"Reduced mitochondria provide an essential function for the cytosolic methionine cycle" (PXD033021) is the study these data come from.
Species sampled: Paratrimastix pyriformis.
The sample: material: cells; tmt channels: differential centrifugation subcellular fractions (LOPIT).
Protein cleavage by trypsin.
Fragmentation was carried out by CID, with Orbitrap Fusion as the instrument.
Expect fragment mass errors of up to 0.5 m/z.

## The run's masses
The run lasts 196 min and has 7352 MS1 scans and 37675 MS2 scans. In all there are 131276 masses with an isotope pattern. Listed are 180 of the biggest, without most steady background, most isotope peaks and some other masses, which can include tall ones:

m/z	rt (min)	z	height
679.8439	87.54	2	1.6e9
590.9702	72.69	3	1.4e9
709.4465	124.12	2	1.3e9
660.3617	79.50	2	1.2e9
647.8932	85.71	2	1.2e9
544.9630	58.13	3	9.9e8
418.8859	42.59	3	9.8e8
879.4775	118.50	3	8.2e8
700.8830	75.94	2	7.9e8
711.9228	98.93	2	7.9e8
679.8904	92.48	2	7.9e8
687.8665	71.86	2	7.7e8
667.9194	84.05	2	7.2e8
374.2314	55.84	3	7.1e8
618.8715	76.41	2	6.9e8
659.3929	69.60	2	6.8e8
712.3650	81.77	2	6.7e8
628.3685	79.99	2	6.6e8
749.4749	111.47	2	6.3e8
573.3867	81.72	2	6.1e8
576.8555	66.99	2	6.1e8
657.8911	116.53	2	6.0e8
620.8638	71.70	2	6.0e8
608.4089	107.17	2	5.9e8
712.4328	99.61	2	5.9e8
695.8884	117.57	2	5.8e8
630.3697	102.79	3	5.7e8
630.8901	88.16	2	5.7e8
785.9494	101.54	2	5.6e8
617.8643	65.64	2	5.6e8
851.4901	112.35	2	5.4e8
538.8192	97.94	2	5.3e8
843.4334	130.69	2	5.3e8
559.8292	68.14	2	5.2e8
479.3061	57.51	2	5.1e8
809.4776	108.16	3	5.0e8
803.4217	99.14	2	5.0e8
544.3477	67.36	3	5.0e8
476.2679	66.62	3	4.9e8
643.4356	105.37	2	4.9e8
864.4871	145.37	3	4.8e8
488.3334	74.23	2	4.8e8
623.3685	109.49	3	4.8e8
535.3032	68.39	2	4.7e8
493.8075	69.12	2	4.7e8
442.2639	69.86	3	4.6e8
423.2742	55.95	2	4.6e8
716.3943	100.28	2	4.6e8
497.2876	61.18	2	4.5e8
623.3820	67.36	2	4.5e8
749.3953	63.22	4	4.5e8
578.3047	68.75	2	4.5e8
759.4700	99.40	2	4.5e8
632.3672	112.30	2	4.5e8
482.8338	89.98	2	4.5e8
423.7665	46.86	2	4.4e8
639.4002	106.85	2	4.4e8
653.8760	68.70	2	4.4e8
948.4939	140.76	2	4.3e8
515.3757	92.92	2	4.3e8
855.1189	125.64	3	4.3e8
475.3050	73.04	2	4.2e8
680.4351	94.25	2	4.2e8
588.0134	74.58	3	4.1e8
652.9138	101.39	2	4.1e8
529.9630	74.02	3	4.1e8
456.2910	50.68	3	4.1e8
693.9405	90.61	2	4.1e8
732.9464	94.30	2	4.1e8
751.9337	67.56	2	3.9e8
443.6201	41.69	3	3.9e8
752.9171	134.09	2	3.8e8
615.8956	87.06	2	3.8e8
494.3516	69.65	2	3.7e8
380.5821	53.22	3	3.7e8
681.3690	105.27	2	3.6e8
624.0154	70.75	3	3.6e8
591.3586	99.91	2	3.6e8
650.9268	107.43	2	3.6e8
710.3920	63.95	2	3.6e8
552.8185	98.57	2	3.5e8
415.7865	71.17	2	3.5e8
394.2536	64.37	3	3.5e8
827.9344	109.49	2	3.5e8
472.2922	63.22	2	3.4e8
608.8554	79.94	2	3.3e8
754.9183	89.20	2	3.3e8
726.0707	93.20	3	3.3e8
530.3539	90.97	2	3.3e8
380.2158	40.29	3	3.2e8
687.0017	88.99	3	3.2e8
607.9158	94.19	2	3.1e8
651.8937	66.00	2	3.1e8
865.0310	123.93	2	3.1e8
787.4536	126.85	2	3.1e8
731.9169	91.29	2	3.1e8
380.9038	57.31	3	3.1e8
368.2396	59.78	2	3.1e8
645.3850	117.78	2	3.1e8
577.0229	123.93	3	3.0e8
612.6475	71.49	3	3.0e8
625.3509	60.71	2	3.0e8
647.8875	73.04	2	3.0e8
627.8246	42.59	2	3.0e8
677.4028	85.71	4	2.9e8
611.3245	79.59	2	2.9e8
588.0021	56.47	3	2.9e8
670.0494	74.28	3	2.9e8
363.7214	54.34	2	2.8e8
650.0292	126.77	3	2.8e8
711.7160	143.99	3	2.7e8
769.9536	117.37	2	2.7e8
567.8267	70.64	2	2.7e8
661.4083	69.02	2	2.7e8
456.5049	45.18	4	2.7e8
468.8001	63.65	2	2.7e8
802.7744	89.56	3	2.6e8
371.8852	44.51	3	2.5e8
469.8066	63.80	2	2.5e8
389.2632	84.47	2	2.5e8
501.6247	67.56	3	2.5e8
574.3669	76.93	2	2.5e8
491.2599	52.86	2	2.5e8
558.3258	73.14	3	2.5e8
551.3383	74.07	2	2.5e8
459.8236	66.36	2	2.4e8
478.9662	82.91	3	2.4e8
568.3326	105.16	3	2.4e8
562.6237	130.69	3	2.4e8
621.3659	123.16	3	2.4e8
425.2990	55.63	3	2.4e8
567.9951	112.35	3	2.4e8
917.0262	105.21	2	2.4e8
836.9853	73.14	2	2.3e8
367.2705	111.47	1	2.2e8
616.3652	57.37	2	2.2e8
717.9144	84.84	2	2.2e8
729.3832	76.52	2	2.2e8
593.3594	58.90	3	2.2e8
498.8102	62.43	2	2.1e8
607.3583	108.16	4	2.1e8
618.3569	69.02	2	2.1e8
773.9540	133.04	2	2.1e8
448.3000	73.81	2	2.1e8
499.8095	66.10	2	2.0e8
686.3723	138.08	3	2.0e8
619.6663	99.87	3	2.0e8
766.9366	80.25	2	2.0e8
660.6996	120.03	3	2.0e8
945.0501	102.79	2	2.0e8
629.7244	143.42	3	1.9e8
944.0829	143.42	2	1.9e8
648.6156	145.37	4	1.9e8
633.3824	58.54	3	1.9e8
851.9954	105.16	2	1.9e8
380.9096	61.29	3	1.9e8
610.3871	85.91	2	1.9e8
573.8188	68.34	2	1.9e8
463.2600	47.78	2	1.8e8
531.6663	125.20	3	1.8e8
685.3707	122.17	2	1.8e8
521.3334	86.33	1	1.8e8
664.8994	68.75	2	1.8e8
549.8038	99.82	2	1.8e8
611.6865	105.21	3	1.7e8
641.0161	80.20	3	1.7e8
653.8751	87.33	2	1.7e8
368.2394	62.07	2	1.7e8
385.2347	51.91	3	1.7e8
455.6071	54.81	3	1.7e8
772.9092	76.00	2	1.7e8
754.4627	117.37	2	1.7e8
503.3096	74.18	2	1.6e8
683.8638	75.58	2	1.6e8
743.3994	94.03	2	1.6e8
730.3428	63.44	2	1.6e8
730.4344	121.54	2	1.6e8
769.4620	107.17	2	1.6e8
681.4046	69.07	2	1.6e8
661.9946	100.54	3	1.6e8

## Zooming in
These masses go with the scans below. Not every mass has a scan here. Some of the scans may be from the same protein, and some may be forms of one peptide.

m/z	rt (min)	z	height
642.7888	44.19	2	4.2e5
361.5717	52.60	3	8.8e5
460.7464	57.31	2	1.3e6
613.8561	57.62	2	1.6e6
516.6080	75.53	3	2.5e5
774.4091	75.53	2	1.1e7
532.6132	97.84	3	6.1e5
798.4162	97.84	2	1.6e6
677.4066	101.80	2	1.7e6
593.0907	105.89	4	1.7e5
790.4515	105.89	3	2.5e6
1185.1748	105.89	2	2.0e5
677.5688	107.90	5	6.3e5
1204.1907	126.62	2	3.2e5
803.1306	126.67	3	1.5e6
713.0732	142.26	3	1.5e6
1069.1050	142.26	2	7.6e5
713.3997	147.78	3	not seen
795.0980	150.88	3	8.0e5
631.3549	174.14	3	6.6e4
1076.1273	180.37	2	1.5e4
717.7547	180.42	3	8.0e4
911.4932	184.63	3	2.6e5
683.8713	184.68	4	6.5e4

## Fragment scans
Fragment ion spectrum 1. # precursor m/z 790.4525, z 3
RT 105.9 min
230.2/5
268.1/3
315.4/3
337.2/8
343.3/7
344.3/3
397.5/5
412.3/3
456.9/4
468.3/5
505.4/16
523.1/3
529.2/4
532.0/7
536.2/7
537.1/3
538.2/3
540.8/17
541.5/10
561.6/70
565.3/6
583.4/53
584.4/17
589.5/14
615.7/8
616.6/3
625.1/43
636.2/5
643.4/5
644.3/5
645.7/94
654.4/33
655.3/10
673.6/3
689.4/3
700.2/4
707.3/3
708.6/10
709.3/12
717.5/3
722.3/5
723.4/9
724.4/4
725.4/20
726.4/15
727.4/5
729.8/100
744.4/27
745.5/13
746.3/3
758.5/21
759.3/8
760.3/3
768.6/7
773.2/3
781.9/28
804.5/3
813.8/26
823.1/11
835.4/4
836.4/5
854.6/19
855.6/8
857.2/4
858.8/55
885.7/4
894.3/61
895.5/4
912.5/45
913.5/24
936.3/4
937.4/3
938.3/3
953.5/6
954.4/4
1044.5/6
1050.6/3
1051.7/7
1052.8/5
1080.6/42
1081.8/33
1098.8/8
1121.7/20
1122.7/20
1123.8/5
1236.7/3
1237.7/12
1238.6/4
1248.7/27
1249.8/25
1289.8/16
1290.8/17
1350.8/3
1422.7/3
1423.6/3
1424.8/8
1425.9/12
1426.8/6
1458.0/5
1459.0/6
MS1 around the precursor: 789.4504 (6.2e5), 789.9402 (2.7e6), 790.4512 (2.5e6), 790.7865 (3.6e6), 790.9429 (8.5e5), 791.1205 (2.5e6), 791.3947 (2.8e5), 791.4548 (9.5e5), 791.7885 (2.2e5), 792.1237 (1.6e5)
Candidates:
#1 [TMT6plex]-GPATSTPAPAPAPAVEAAPVVIR (0.90)
Peak annotations: 505.4 is b9++, 561.6 is y11++, 583.4 is y5, 584.4 is y5 13C, 589.5 is b11++, 625.1 is b12++, 643.4 is b5, 645.7 is y13++, 654.4 is y6, 655.3 is y6 13C, 673.6 is b13++, 709.3 is b14++, 725.4 is y7, 729.8 is y15++, 744.4 is b6, 745.5 is b6 13C, 758.5 is b15++, 813.8 is y17++, 823.1 is b16++, 854.6 is y8, 855.6 is y8 13C, 858.8 is b17++, 894.3 is b18++, 912.5 is b8, 913.5 is b8 13C, 953.5 is y9, 954.4 is y9 13C, 1080.6 is b10, 1081.8 is b10 13C, 1121.7 is y11, 1248.7 is b12, 1249.8 is b12 13C, 1289.8 is y13, 1458.0 is y15

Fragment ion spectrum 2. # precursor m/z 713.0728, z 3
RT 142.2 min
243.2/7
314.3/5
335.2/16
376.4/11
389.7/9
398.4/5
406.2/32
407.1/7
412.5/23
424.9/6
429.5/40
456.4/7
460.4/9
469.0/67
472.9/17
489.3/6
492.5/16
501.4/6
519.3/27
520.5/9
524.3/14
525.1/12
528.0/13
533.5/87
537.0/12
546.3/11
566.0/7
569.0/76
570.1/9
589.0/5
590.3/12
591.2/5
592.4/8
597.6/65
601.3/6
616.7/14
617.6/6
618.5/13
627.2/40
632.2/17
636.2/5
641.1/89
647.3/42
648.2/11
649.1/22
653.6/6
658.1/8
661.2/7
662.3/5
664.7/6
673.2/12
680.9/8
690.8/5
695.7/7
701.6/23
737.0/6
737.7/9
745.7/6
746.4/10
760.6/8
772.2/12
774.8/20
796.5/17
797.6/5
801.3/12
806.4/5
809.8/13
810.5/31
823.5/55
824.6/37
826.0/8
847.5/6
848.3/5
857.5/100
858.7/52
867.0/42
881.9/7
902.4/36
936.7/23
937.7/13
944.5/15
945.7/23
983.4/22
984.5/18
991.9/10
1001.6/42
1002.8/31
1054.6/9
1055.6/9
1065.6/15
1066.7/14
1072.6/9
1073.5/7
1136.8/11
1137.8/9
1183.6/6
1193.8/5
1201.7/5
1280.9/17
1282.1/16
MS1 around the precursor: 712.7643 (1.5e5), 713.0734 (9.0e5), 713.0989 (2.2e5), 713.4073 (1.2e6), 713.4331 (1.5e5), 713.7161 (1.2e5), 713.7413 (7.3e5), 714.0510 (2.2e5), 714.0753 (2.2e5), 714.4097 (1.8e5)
Candidates:
#1 [TMT6plex]-LLNGPVLEAGSPLGALAC[Carbamidomethyl]R (0.99)
Peak annotations: 335.2 is y2, 406.2 is y3, 407.1 is y3 13C, 429.5 is y8++, 456.4 is b2, 469.0 is b7++, 472.9 is y9++, 492.5 is y10-H2O++, 519.3 is y4, 520.5 is y4 13C, 528.0 is y11-H2O++, 533.5 is b8++, 537.0 is y11++, 569.0 is b9++, 590.3 is y5, 591.2 is y5 13C, 592.4 is y12-H2O++, 597.6 is b10++, 601.3 is y12++, 641.1 is b11++, 647.3 is y6, 648.2 is y6 13C, 658.1 is y13++, 737.0 is b13-H2O++, 746.4 is b13++, 760.6 is y7, 774.8 is b14++, 823.5 is b6, 824.6 is b6 13C, 857.5 is y8, 858.7 is y8 13C, 867.0 is b16++, 902.4 is b17++, 936.7 is b7, 937.7 is b7 13C, 944.5 is y9, 1001.6 is y10, 1054.6 is y11-H2O, 1065.6 is b8, 1072.6 is y11, 1073.5 is y11 13C, 1136.8 is b9, 1137.8 is b9 13C, 1183.6 is y12-H2O, 1193.8 is b10, 1201.7 is y12, 1280.9 is b11

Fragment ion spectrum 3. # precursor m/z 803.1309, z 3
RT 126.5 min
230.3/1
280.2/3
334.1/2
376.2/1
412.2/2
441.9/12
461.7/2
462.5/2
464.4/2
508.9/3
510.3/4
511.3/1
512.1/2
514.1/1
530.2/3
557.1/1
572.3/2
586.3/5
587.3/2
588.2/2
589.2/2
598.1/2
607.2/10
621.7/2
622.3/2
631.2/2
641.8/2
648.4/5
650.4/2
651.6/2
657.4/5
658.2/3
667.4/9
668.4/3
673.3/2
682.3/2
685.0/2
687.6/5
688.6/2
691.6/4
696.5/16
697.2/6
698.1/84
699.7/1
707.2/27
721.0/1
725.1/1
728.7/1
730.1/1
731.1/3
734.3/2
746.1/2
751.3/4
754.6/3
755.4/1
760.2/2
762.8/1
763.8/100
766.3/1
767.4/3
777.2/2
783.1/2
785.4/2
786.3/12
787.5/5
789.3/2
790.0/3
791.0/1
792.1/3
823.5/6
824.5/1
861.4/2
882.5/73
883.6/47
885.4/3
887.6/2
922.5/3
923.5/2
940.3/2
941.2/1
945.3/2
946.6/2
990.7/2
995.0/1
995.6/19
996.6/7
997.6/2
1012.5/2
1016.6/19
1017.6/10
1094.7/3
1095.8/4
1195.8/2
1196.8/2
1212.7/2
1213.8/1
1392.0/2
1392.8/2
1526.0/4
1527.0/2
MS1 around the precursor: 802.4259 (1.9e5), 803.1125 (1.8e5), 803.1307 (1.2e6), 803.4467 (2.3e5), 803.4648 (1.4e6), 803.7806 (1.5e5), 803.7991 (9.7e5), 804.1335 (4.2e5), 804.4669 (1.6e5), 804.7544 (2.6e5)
Candidates:
#1 [TMT6plex]-SLGVSQSGAPVTVLPPTEAVLR (0.99)
Peak annotations: 412.2 is b2-H2O, 441.9 is y8++, 586.3 is b4, 607.2 is b11++, 657.4 is b12++, 696.5 is y13++, 698.1 is b13-H2O++, 707.2 is b13++, 754.6 is b14-H2O++, 763.8 is b14++, 767.4 is y7-H2O, 785.4 is y7, 882.5 is y8, 883.6 is y8 13C, 995.6 is y9, 996.6 is y9 13C, 1016.6 is b9, 1017.6 is b9 13C, 1094.7 is y10, 1212.7 is b11, 1213.8 is b11 13C, 1526.0 is b14, 1527.0 is b14 13C

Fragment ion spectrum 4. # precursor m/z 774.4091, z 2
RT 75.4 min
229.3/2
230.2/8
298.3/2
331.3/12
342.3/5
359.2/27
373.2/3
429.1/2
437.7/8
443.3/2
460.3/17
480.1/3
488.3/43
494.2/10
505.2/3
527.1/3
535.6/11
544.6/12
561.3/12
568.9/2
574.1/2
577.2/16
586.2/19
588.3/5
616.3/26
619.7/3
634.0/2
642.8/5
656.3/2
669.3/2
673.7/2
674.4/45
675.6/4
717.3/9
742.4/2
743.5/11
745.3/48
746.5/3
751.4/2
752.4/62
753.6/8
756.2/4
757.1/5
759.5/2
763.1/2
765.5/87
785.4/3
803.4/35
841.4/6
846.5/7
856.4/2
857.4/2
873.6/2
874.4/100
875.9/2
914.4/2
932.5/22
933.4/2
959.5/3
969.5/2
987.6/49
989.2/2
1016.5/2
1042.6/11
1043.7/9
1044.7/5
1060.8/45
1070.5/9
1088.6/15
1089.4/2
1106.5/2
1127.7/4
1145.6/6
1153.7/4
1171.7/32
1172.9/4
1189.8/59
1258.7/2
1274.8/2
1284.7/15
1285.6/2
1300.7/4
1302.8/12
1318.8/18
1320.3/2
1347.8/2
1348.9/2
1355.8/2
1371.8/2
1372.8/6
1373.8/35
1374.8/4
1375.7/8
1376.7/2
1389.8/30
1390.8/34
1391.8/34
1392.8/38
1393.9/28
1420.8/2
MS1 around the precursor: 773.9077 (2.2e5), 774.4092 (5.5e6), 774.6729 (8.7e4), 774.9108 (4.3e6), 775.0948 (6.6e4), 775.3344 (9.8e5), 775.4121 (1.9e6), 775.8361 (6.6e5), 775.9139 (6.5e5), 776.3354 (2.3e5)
Candidates:
#1 [TMT6plex]-EEQEEITTLAR (0.99)
Peak annotations: 331.3 is a1, 342.3 is y3-NH3, 359.2 is y3 or b1, 443.3 is y4-NH3, 460.3 is y4 or a2, 488.3 is b2, 561.3 is y5, 588.3 is a3, 616.3 is b3, 656.3 is y6-H2O, 674.4 is y6, 717.3 is a4, 745.3 is b4, 746.5 is b4 13C, 765.5 is p-H2O++, 785.4 is y7-H2O, 803.4 is y7, 846.5 is a5, 856.4 is b5-H2O, 874.4 is b5, 932.5 is y8, 933.4 is y8 13C, 959.5 is a6, 969.5 is b6-H2O, 987.6 is b6, 1042.6 is y9-H2O, 1043.7 is y9-H2O 13C, 1060.8 is y9, 1070.5 is b7-H2O, 1088.6 is b7, 1089.4 is b7 13C, 1189.8 is y10, 1284.7 is b9-H2O, 1302.8 is b9, 1373.8 is b10, 1374.8 is b10 13C

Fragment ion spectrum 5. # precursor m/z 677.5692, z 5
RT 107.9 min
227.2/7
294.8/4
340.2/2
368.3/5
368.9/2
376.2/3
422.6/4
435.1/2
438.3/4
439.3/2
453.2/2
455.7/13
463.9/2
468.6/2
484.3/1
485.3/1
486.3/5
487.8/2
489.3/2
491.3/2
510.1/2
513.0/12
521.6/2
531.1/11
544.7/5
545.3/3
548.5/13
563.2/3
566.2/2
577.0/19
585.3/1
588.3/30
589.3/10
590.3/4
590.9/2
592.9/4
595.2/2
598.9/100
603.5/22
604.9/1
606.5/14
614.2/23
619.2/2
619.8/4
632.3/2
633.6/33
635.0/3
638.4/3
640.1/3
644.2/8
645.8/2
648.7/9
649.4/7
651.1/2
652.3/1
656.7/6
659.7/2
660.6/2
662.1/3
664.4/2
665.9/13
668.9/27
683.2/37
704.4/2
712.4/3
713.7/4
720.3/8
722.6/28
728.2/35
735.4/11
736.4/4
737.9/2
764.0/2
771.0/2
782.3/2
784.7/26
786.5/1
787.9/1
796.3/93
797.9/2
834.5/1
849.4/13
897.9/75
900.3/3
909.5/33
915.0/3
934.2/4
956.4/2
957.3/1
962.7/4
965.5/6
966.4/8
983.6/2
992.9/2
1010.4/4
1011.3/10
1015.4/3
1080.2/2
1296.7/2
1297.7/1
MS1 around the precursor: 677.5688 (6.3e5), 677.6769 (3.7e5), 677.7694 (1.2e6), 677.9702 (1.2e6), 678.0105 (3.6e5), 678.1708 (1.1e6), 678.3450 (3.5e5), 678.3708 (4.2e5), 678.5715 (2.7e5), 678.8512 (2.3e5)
Candidates:
#1 [TMT6plex]-AHFGAGRPELVPEPELVEMAGVRPEPITR (0.99)
Peak annotations: 438.3 is b2, 463.9 is b7++, 486.3 is y4, 548.5 is y10++, 577.0 is b9++, 598.9 is y16+++, 606.5 is b15+++, 614.2 is y11++ or a4, 633.6 is b10++, 683.2 is b11++, 712.4 is y6, 720.3 is b18+++, 722.6 is b12-H2O++, 728.2 is y13++, 784.7 is y14++, 796.3 is b13++, 849.4 is y15++, 897.9 is y16++, 965.5 is b16++

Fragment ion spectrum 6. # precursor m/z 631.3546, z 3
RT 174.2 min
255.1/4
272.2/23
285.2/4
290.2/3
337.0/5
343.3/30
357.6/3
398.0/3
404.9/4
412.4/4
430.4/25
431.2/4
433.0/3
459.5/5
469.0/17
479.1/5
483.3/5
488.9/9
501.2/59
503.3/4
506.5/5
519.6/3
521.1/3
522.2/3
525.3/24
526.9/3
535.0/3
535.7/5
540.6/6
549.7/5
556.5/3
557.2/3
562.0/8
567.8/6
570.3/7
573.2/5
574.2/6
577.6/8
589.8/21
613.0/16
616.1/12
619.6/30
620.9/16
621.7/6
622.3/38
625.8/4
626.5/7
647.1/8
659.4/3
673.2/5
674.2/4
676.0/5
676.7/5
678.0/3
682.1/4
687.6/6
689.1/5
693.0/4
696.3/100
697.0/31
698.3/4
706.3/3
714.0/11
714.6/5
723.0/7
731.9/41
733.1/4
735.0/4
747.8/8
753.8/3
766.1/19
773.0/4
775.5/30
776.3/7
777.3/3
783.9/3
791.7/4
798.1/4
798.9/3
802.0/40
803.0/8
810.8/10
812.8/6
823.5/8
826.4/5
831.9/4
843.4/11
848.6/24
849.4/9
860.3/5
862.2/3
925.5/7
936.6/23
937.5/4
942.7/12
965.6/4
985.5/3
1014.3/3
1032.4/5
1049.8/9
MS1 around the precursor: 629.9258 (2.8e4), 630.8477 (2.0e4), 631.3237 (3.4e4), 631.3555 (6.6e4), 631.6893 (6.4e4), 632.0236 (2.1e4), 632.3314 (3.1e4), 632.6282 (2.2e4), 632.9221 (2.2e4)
Candidates:
#1 [TMT6plex]-GLFEFLLENVASAPR (0.99)
Peak annotations: 272.2 is y2, 343.3 is y3, 430.4 is y4, 431.2 is y4 13C, 469.0 is b6++, 483.3 is y5-H2O, 501.2 is y5, 525.3 is b7++, 589.8 is b8++, 647.1 is b9++, 696.3 is b10++, 731.9 is b11++, 775.5 is b12++, 802.0 is b13-H2O++, 823.5 is b5, 843.4 is y8, 936.6 is b6, 937.5 is b6 13C

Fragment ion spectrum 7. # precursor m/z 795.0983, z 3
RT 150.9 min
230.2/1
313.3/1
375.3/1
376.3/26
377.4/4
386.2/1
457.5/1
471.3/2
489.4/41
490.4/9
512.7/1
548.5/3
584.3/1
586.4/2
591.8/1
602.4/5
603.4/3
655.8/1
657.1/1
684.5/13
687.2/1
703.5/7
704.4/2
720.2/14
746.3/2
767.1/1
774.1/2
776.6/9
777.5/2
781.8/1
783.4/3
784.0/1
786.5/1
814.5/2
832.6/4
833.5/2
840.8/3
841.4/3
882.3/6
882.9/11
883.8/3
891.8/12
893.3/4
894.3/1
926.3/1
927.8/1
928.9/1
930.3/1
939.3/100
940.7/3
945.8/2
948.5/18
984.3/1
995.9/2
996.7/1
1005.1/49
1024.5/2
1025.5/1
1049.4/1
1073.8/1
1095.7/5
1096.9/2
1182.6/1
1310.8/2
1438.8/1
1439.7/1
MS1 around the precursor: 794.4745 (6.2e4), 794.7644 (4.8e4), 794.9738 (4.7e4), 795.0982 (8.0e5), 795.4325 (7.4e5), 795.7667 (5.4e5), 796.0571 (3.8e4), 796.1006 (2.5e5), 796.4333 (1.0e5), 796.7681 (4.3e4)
Candidates:
#1 [TMT6plex]-GVC[Carbamidomethyl]AEFMASQGALETLLK[TMT6plex] (0.99)
Peak annotations: 376.3 is y1, 377.4 is y1 13C, 471.3 is y2-H2O, 489.4 is y2, 490.4 is y2 13C, 548.5 is b8++, 602.4 is y3, 684.5 is b11++, 703.5 is y4, 704.4 is y4 13C, 720.2 is b12++, 776.6 is b13++, 814.5 is y5-H2O, 832.6 is y5, 833.5 is y5 13C, 841.4 is b14++, 882.9 is b15-H2O++ or b15-NH3++, 891.8 is b15++, 939.3 is b16-H2O++, 1024.5 is b7, 1025.5 is b7 13C, 1095.7 is b8, 1096.9 is b8 13C, 1182.6 is b9

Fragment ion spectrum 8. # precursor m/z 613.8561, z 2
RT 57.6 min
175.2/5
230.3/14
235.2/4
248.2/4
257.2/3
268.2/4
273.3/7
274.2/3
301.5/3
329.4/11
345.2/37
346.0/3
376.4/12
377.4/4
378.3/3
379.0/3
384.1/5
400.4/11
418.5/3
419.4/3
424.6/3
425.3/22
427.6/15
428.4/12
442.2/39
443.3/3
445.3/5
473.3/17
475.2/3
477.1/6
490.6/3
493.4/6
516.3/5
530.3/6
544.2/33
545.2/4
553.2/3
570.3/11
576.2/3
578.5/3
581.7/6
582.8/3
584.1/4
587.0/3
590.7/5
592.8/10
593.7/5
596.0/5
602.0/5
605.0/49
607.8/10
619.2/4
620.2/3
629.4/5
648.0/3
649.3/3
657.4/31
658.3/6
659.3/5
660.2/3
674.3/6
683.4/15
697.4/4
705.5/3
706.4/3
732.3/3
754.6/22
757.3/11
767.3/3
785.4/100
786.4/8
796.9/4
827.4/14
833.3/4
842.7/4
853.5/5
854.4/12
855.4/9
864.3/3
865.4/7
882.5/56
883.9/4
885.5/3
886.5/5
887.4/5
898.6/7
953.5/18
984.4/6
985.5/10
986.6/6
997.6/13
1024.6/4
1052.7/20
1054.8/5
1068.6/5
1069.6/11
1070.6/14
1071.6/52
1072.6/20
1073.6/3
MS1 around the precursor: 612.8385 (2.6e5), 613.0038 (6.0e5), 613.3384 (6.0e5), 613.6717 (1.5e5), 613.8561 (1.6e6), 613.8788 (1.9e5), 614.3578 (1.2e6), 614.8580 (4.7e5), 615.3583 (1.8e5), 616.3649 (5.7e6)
Candidates:
#1 [TMT6plex]-DQALQPAVR (0.99)
Peak annotations: 175.2 is y1, 274.2 is y2, 345.2 is y3 or b1, 425.3 is y4-NH3, 442.2 is y4, 443.3 is y4 13C, 445.3 is a2, 473.3 is b2, 516.3 is a3, 544.2 is b3, 545.2 is b3 13C, 570.3 is y5, 605.0 is p-H2O++, 629.4 is a4, 657.4 is b4, 658.3 is b4 13C, 683.4 is y6, 754.6 is y7, 785.4 is b5, 786.4 is b5 13C, 882.5 is y8, 953.5 is b7, 1024.6 is a8, 1052.7 is b8

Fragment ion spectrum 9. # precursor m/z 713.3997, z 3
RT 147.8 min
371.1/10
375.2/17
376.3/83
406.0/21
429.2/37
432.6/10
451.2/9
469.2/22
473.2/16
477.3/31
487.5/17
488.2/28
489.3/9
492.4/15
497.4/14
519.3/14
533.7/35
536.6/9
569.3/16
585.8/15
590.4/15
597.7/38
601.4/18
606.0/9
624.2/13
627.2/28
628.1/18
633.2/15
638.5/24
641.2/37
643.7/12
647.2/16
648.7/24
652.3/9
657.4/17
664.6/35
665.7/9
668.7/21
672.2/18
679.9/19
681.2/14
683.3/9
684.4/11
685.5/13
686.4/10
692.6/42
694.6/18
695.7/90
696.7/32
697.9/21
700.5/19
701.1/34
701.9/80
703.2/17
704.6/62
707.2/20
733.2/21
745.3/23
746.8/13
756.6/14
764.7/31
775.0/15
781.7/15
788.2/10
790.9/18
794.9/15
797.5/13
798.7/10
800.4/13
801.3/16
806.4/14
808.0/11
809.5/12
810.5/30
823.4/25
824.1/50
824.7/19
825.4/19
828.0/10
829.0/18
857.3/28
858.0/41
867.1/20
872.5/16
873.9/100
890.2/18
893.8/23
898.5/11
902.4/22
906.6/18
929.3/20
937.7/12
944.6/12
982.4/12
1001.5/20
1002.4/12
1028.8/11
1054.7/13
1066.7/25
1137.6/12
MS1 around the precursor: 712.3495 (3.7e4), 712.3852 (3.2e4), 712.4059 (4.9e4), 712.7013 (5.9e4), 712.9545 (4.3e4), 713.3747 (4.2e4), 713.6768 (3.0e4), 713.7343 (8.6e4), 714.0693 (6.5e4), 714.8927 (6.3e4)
Against scan 2, the neutral mass is about 0.98 Da heavier. Shared peaks include scan 2's y4, y5, y6, y8, y8++, y10, y11++ and y12++.
Candidates:
#1 [TMT6plex]-LLN[Deamidated]GPVLEAGSPLGALAC[Carbamidomethyl]R (0.90)
Peak annotations: 406.0 is y3, 429.2 is y8++, 519.3 is y4, 536.6 is y11++, 569.3 is b9++, 590.4 is y5, 597.7 is b10++, 601.4 is y12++, 641.2 is b11++, 647.2 is y6, 775.0 is b14++, 806.4 is b6-H2O, 810.5 is b15++, 857.3 is y8, 858.0 is b16-H2O++, 867.1 is b16++, 898.5 is y18++, 902.4 is b17++, 982.4 is b18++, 1001.5 is y10, 1002.4 is y10 13C, 1137.6 is b9

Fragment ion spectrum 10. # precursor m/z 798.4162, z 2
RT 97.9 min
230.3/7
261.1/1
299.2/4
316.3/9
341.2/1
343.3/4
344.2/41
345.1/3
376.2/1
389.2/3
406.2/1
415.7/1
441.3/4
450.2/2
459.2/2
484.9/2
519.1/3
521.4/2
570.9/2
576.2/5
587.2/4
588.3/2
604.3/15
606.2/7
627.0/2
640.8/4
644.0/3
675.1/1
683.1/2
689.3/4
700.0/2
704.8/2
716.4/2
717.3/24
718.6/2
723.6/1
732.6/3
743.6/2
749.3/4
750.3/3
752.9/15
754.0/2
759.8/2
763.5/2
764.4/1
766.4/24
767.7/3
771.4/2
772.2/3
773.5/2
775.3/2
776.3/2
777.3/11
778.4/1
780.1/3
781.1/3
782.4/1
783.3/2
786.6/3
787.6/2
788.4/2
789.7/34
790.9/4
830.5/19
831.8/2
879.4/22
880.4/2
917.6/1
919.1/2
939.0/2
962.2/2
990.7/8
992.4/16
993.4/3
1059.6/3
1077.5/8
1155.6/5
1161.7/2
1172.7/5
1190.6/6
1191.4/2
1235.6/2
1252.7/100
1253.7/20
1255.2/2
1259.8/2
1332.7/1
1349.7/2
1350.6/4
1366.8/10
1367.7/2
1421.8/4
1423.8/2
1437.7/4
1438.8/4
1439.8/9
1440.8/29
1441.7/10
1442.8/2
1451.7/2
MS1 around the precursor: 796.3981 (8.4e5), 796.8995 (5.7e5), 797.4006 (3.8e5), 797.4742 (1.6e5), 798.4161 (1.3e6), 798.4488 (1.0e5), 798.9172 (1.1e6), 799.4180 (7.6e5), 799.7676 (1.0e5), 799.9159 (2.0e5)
Candidates:
#1 [TMT6plex]-NPYLIC[Carbamidomethyl]SIC[Carbamidomethyl]AR (0.99)
Peak annotations: 316.3 is a1, 344.2 is b1, 389.2 is y3-NH3, 441.3 is b2, 519.1 is y4, 587.2 is b3-NH3, 604.3 is b3, 606.2 is y5, 627.0 is y10++, 689.3 is a4, 717.3 is b4, 749.3 is y6-NH3, 766.4 is y6, 789.7 is p-H2O++, 830.5 is b5, 879.4 is y7, 880.4 is y7 13C, 990.7 is b6, 992.4 is y8, 993.4 is y8 13C, 1059.6 is b7-H2O, 1077.5 is b7, 1155.6 is y9, 1172.7 is b8-H2O, 1190.6 is b8, 1235.6 is y10-NH3, 1252.7 is y10, 1253.7 is y10 13C, 1350.6 is b9, 1421.8 is b10

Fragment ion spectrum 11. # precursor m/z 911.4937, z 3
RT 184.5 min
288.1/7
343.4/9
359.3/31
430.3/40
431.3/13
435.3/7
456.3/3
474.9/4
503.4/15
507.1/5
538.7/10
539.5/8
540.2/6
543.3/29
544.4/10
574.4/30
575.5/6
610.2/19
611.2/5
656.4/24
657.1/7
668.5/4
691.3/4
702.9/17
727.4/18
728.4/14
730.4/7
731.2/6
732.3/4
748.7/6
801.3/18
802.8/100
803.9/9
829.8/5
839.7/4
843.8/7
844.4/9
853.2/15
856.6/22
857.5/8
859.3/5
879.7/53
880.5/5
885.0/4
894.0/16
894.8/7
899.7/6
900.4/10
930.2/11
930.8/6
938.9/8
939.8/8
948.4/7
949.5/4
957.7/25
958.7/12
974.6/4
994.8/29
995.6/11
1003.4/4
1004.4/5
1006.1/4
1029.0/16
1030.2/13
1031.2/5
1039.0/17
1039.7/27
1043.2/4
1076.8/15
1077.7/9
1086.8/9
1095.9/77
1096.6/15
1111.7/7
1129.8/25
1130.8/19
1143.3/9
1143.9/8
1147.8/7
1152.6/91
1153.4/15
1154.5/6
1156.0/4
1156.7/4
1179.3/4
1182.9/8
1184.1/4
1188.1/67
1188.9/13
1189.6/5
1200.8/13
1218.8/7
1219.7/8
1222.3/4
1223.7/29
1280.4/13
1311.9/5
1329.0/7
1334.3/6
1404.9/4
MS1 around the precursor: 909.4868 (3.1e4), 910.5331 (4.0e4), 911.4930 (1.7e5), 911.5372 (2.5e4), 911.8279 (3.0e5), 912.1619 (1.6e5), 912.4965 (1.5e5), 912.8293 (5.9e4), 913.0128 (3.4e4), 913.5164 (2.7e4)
Candidates:
#1 [TMT6plex]-LC[Carbamidomethyl]QVAFGAAADAQATATEALLAALR (0.99)
Peak annotations: 288.1 is y2, 343.4 is b1, 359.3 is y3, 430.3 is y4, 431.3 is y4 13C, 503.4 is b2, 543.3 is y5, 544.4 is y5 13C, 574.4 is b9++, 656.4 is y6, 702.9 is b12++, 727.4 is y7, 730.4 is b4, 801.3 is b5, 802.8 is b14++, 853.2 is b15++, 856.6 is y8, 857.5 is y8 13C, 879.7 is b16-H2O++, 930.2 is b17-H2O++, 948.4 is b6, 949.5 is b6 13C, 957.7 is y9, 958.7 is y9 13C, 994.8 is b18-H2O++, 1030.2 is b19-H2O++, 1039.0 is b19++, 1076.8 is b8, 1077.7 is b8 13C, 1086.8 is b20-H2O++, 1095.9 is b20++, 1111.7 is y11-H2O, 1129.8 is y11, 1130.8 is y11 13C, 1143.3 is b21-H2O++, 1152.6 is b21++, 1188.1 is b22++, 1200.8 is y12, 1218.8 is b10, 1404.9 is b12

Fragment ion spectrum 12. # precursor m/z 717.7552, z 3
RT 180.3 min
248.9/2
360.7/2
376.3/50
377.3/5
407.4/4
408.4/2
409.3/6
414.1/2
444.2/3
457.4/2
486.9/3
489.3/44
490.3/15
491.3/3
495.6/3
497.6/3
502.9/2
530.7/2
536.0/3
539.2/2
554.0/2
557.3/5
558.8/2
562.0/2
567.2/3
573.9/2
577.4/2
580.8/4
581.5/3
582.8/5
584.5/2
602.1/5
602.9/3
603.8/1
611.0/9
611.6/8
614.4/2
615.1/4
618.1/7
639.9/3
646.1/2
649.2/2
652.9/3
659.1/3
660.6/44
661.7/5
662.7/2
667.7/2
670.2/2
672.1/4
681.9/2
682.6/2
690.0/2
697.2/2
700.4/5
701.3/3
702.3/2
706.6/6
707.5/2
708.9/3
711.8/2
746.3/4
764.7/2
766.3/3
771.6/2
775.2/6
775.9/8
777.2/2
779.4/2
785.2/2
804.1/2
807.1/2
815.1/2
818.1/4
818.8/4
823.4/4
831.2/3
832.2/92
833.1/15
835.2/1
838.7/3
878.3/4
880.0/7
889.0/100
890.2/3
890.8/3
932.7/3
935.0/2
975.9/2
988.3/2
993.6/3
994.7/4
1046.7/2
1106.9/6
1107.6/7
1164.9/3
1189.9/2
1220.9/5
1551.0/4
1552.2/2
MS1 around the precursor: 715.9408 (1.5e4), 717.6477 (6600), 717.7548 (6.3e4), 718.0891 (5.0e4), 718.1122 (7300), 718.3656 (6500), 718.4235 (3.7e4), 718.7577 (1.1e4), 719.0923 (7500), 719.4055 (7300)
Candidates:
#1 [TMT6plex]-LFQFIDLGGVDDILK[TMT6plex] (0.99)
Peak annotations: 376.3 is y1, 377.3 is y1 13C, 489.3 is y2, 611.0 is b9++, 660.6 is b10++, 700.4 is y4-NH3, 701.3 is y4-NH3 13C, 889.0 is b14++, 993.6 is b6

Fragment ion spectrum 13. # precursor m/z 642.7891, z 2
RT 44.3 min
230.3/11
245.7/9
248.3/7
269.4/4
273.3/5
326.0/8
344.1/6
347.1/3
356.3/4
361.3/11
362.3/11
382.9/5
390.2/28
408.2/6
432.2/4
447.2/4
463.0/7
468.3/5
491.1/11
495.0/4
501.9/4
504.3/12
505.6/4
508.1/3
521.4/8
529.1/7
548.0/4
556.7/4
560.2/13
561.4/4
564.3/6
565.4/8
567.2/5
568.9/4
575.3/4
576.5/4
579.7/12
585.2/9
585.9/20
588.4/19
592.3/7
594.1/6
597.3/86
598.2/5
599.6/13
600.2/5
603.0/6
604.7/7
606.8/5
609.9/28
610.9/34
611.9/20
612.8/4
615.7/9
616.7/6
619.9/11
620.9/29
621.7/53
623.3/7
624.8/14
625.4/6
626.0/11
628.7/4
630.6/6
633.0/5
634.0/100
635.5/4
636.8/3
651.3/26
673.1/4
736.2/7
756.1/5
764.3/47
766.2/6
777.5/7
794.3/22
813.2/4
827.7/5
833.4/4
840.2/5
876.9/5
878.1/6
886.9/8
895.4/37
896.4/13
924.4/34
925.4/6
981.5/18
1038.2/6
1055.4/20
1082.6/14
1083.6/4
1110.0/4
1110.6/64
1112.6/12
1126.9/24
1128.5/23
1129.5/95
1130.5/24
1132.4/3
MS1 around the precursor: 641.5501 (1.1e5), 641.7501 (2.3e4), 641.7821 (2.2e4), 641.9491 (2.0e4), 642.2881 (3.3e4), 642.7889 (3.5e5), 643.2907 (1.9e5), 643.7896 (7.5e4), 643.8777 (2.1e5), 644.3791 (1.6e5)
Candidates:
#1 [TMT6plex]-C[Carbamidomethyl]TC[Carbamidomethyl]LC[Carbamidomethyl]GER (0.99)
Peak annotations: 344.1 is y3-NH3, 361.3 is y3, 362.3 is a1, 390.2 is b1, 491.1 is b2, 623.3 is a3, 634.0 is p-H2O++, 651.3 is b3, 764.3 is b4, 794.3 is y6, 895.4 is y7, 896.4 is y7 13C, 924.4 is b5, 925.4 is b5 13C, 981.5 is b6, 1110.6 is b7

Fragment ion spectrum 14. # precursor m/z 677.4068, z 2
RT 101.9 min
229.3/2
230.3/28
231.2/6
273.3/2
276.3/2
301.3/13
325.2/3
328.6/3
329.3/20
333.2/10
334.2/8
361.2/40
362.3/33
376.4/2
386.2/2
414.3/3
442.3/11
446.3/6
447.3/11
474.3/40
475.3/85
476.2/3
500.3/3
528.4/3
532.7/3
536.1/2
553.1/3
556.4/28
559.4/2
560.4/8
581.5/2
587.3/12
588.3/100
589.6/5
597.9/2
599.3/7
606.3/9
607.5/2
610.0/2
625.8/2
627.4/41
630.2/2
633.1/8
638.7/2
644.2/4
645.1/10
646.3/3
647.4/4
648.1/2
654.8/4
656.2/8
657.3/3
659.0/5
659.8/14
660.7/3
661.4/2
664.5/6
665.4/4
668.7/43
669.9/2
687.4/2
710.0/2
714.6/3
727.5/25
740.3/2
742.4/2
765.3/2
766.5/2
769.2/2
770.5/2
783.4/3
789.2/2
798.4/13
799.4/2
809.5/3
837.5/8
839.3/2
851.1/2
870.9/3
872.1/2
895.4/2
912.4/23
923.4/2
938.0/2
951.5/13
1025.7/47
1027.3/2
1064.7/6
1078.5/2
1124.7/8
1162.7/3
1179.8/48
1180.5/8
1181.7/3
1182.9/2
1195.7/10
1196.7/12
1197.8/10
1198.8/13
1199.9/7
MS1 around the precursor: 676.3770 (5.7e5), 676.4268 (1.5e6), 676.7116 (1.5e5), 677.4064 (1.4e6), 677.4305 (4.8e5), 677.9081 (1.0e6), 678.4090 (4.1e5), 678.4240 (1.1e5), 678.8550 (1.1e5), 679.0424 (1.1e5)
Candidates:
#1 [TMT6plex]-VLNAPLNLDR (0.99)
Peak annotations: 301.3 is a1, 329.3 is b1, 414.3 is a2, 442.3 is b2, 500.3 is y4-NH3, 528.4 is a3, 556.4 is b3, 599.3 is a4, 627.4 is b4, 668.7 is p-H2O++, 727.5 is y6, 798.4 is y7, 799.4 is y7 13C, 837.5 is b6, 895.4 is y8-NH3, 912.4 is y8, 951.5 is b7, 1025.7 is y9, 1064.7 is b8, 1162.7 is b9-NH3, 1179.8 is b9

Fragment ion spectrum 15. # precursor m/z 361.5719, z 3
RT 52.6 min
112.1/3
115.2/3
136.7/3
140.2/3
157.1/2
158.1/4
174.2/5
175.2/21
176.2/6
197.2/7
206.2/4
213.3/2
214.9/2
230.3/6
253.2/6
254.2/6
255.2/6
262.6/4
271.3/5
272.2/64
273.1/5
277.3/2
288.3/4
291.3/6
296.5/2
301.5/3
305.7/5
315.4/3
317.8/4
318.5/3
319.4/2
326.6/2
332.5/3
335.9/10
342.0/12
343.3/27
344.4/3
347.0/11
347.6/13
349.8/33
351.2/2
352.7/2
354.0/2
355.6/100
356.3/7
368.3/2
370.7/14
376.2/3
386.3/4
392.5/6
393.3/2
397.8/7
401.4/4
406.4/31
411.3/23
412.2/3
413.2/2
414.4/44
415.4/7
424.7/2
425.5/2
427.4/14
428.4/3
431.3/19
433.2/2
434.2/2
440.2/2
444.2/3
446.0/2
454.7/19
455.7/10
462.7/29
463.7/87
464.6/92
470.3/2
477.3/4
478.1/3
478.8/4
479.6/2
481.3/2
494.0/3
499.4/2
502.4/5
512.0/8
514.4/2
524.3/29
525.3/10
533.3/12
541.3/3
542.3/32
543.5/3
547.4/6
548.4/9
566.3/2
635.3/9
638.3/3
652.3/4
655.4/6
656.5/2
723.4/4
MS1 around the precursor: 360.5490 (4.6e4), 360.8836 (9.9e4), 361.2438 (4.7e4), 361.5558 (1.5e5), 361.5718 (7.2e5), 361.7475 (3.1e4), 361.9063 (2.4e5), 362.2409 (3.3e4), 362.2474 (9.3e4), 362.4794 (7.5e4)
Candidates:
#1 [TMT6plex]-IAQRLPR (0.40)
#2 [TMT6plex]-LAQRIPR (0.40)
Mass alone cannot separate the I and L versions.
Peak annotations (best match): 175.2 is y1, 272.2 is y2, 343.3 is b1, 349.8 is b4++, 355.6 is p-H2O+++, 370.7 is y6++, 406.4 is b5++, 414.4 is b2, 415.4 is b2 13C, 454.7 is b6++, 514.4 is a3, 524.3 is b3-H2O or y4-NH3, 542.3 is b3, 543.5 is b3 13C

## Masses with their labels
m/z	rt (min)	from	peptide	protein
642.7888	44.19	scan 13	[TMT6plex]-C[Carbamidomethyl]TC[Carbamidomethyl]LC[Carbamidomethyl]GER	UBR-type domain-containing protein (A0ABQ8UDN7)
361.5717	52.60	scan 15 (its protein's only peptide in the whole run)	[TMT6plex]-IAQRLPR (only a guess)	DNA polymerase lambda (A0ABQ8UHL8), if the peptide is right (rests on one peptide)
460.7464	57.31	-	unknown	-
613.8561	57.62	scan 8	[TMT6plex]-DQALQPAVR	UBR-type domain-containing protein (A0ABQ8UDN7)
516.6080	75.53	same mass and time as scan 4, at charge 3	[TMT6plex]-EEQEEITTLAR	Septum-promoting GTP-binding protein 1 (A0ABQ8UVF3)
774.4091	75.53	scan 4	[TMT6plex]-EEQEEITTLAR	Septum-promoting GTP-binding protein 1 (A0ABQ8UVF3)
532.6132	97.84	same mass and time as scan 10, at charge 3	[TMT6plex]-NPYLIC[Carbamidomethyl]SIC[Carbamidomethyl]AR	UBR-type domain-containing protein (A0ABQ8UDN7)
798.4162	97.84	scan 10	[TMT6plex]-NPYLIC[Carbamidomethyl]SIC[Carbamidomethyl]AR	UBR-type domain-containing protein (A0ABQ8UDN7)
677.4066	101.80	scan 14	[TMT6plex]-VLNAPLNLDR	Septum-promoting GTP-binding protein 1 (A0ABQ8UVF3)
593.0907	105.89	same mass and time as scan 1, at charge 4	[TMT6plex]-GPATSTPAPAPAPAVEAAPVVIR	UBR-type domain-containing protein (A0ABQ8UDN7)
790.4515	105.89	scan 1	[TMT6plex]-GPATSTPAPAPAPAVEAAPVVIR	UBR-type domain-containing protein (A0ABQ8UDN7)
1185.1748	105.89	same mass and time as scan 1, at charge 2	[TMT6plex]-GPATSTPAPAPAPAVEAAPVVIR	UBR-type domain-containing protein (A0ABQ8UDN7)
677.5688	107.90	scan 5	[TMT6plex]-AHFGAGRPELVPEPELVEMAGVRPEPITR	UBR-type domain-containing protein (A0ABQ8UDN7)
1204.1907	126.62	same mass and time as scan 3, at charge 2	[TMT6plex]-SLGVSQSGAPVTVLPPTEAVLR	UBR-type domain-containing protein (A0ABQ8UDN7)
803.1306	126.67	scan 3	[TMT6plex]-SLGVSQSGAPVTVLPPTEAVLR	UBR-type domain-containing protein (A0ABQ8UDN7)
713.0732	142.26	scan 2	[TMT6plex]-LLNGPVLEAGSPLGALAC[Carbamidomethyl]R	UBR-type domain-containing protein (A0ABQ8UDN7)
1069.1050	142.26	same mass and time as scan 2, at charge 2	[TMT6plex]-LLNGPVLEAGSPLGALAC[Carbamidomethyl]R	UBR-type domain-containing protein (A0ABQ8UDN7)
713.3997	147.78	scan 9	[TMT6plex]-LLN[Deamidated]GPVLEAGSPLGALAC[Carbamidomethyl]R	UBR-type domain-containing protein (A0ABQ8UDN7)
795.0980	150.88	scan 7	[TMT6plex]-GVC[Carbamidomethyl]AEFMASQGALETLLK[TMT6plex]	UBR-type domain-containing protein (A0ABQ8UDN7)
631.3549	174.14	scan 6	[TMT6plex]-GLFEFLLENVASAPR	UBR-type domain-containing protein (A0ABQ8UDN7)
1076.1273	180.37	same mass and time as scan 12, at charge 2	[TMT6plex]-LFQFIDLGGVDDILK[TMT6plex]	Septum-promoting GTP-binding protein 1 (A0ABQ8UVF3)
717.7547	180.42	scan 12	[TMT6plex]-LFQFIDLGGVDDILK[TMT6plex]	Septum-promoting GTP-binding protein 1 (A0ABQ8UVF3)
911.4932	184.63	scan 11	[TMT6plex]-LC[Carbamidomethyl]QVAFGAAADAQATATEALLAALR	UBR-type domain-containing protein (A0ABQ8UDN7)
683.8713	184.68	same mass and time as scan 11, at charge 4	[TMT6plex]-LC[Carbamidomethyl]QVAFGAAADAQATATEALLAALR	UBR-type domain-containing protein (A0ABQ8UDN7)

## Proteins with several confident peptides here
- Scans 1, 2, 3, 5, 6, 7, 8, 9, 10, 11 and 13: 10 peptides of UBR-type domain-containing protein (PAPYR_8638, A0ABQ8UDN7). These scans cover residues 110-132, 139-156, 515-533, 577-601, 1494-1508, 1540-1577, 1611-1632, 1956-1966 and 1982-1989 of its 2080 residues.
- Scans 4, 12 and 14: 3 peptides of Septum-promoting GTP-binding protein 1 (PAPYR_1248, A0ABQ8UVF3). These scans cover residues 130-140, 172-181 and 348-362 of its 907 residues.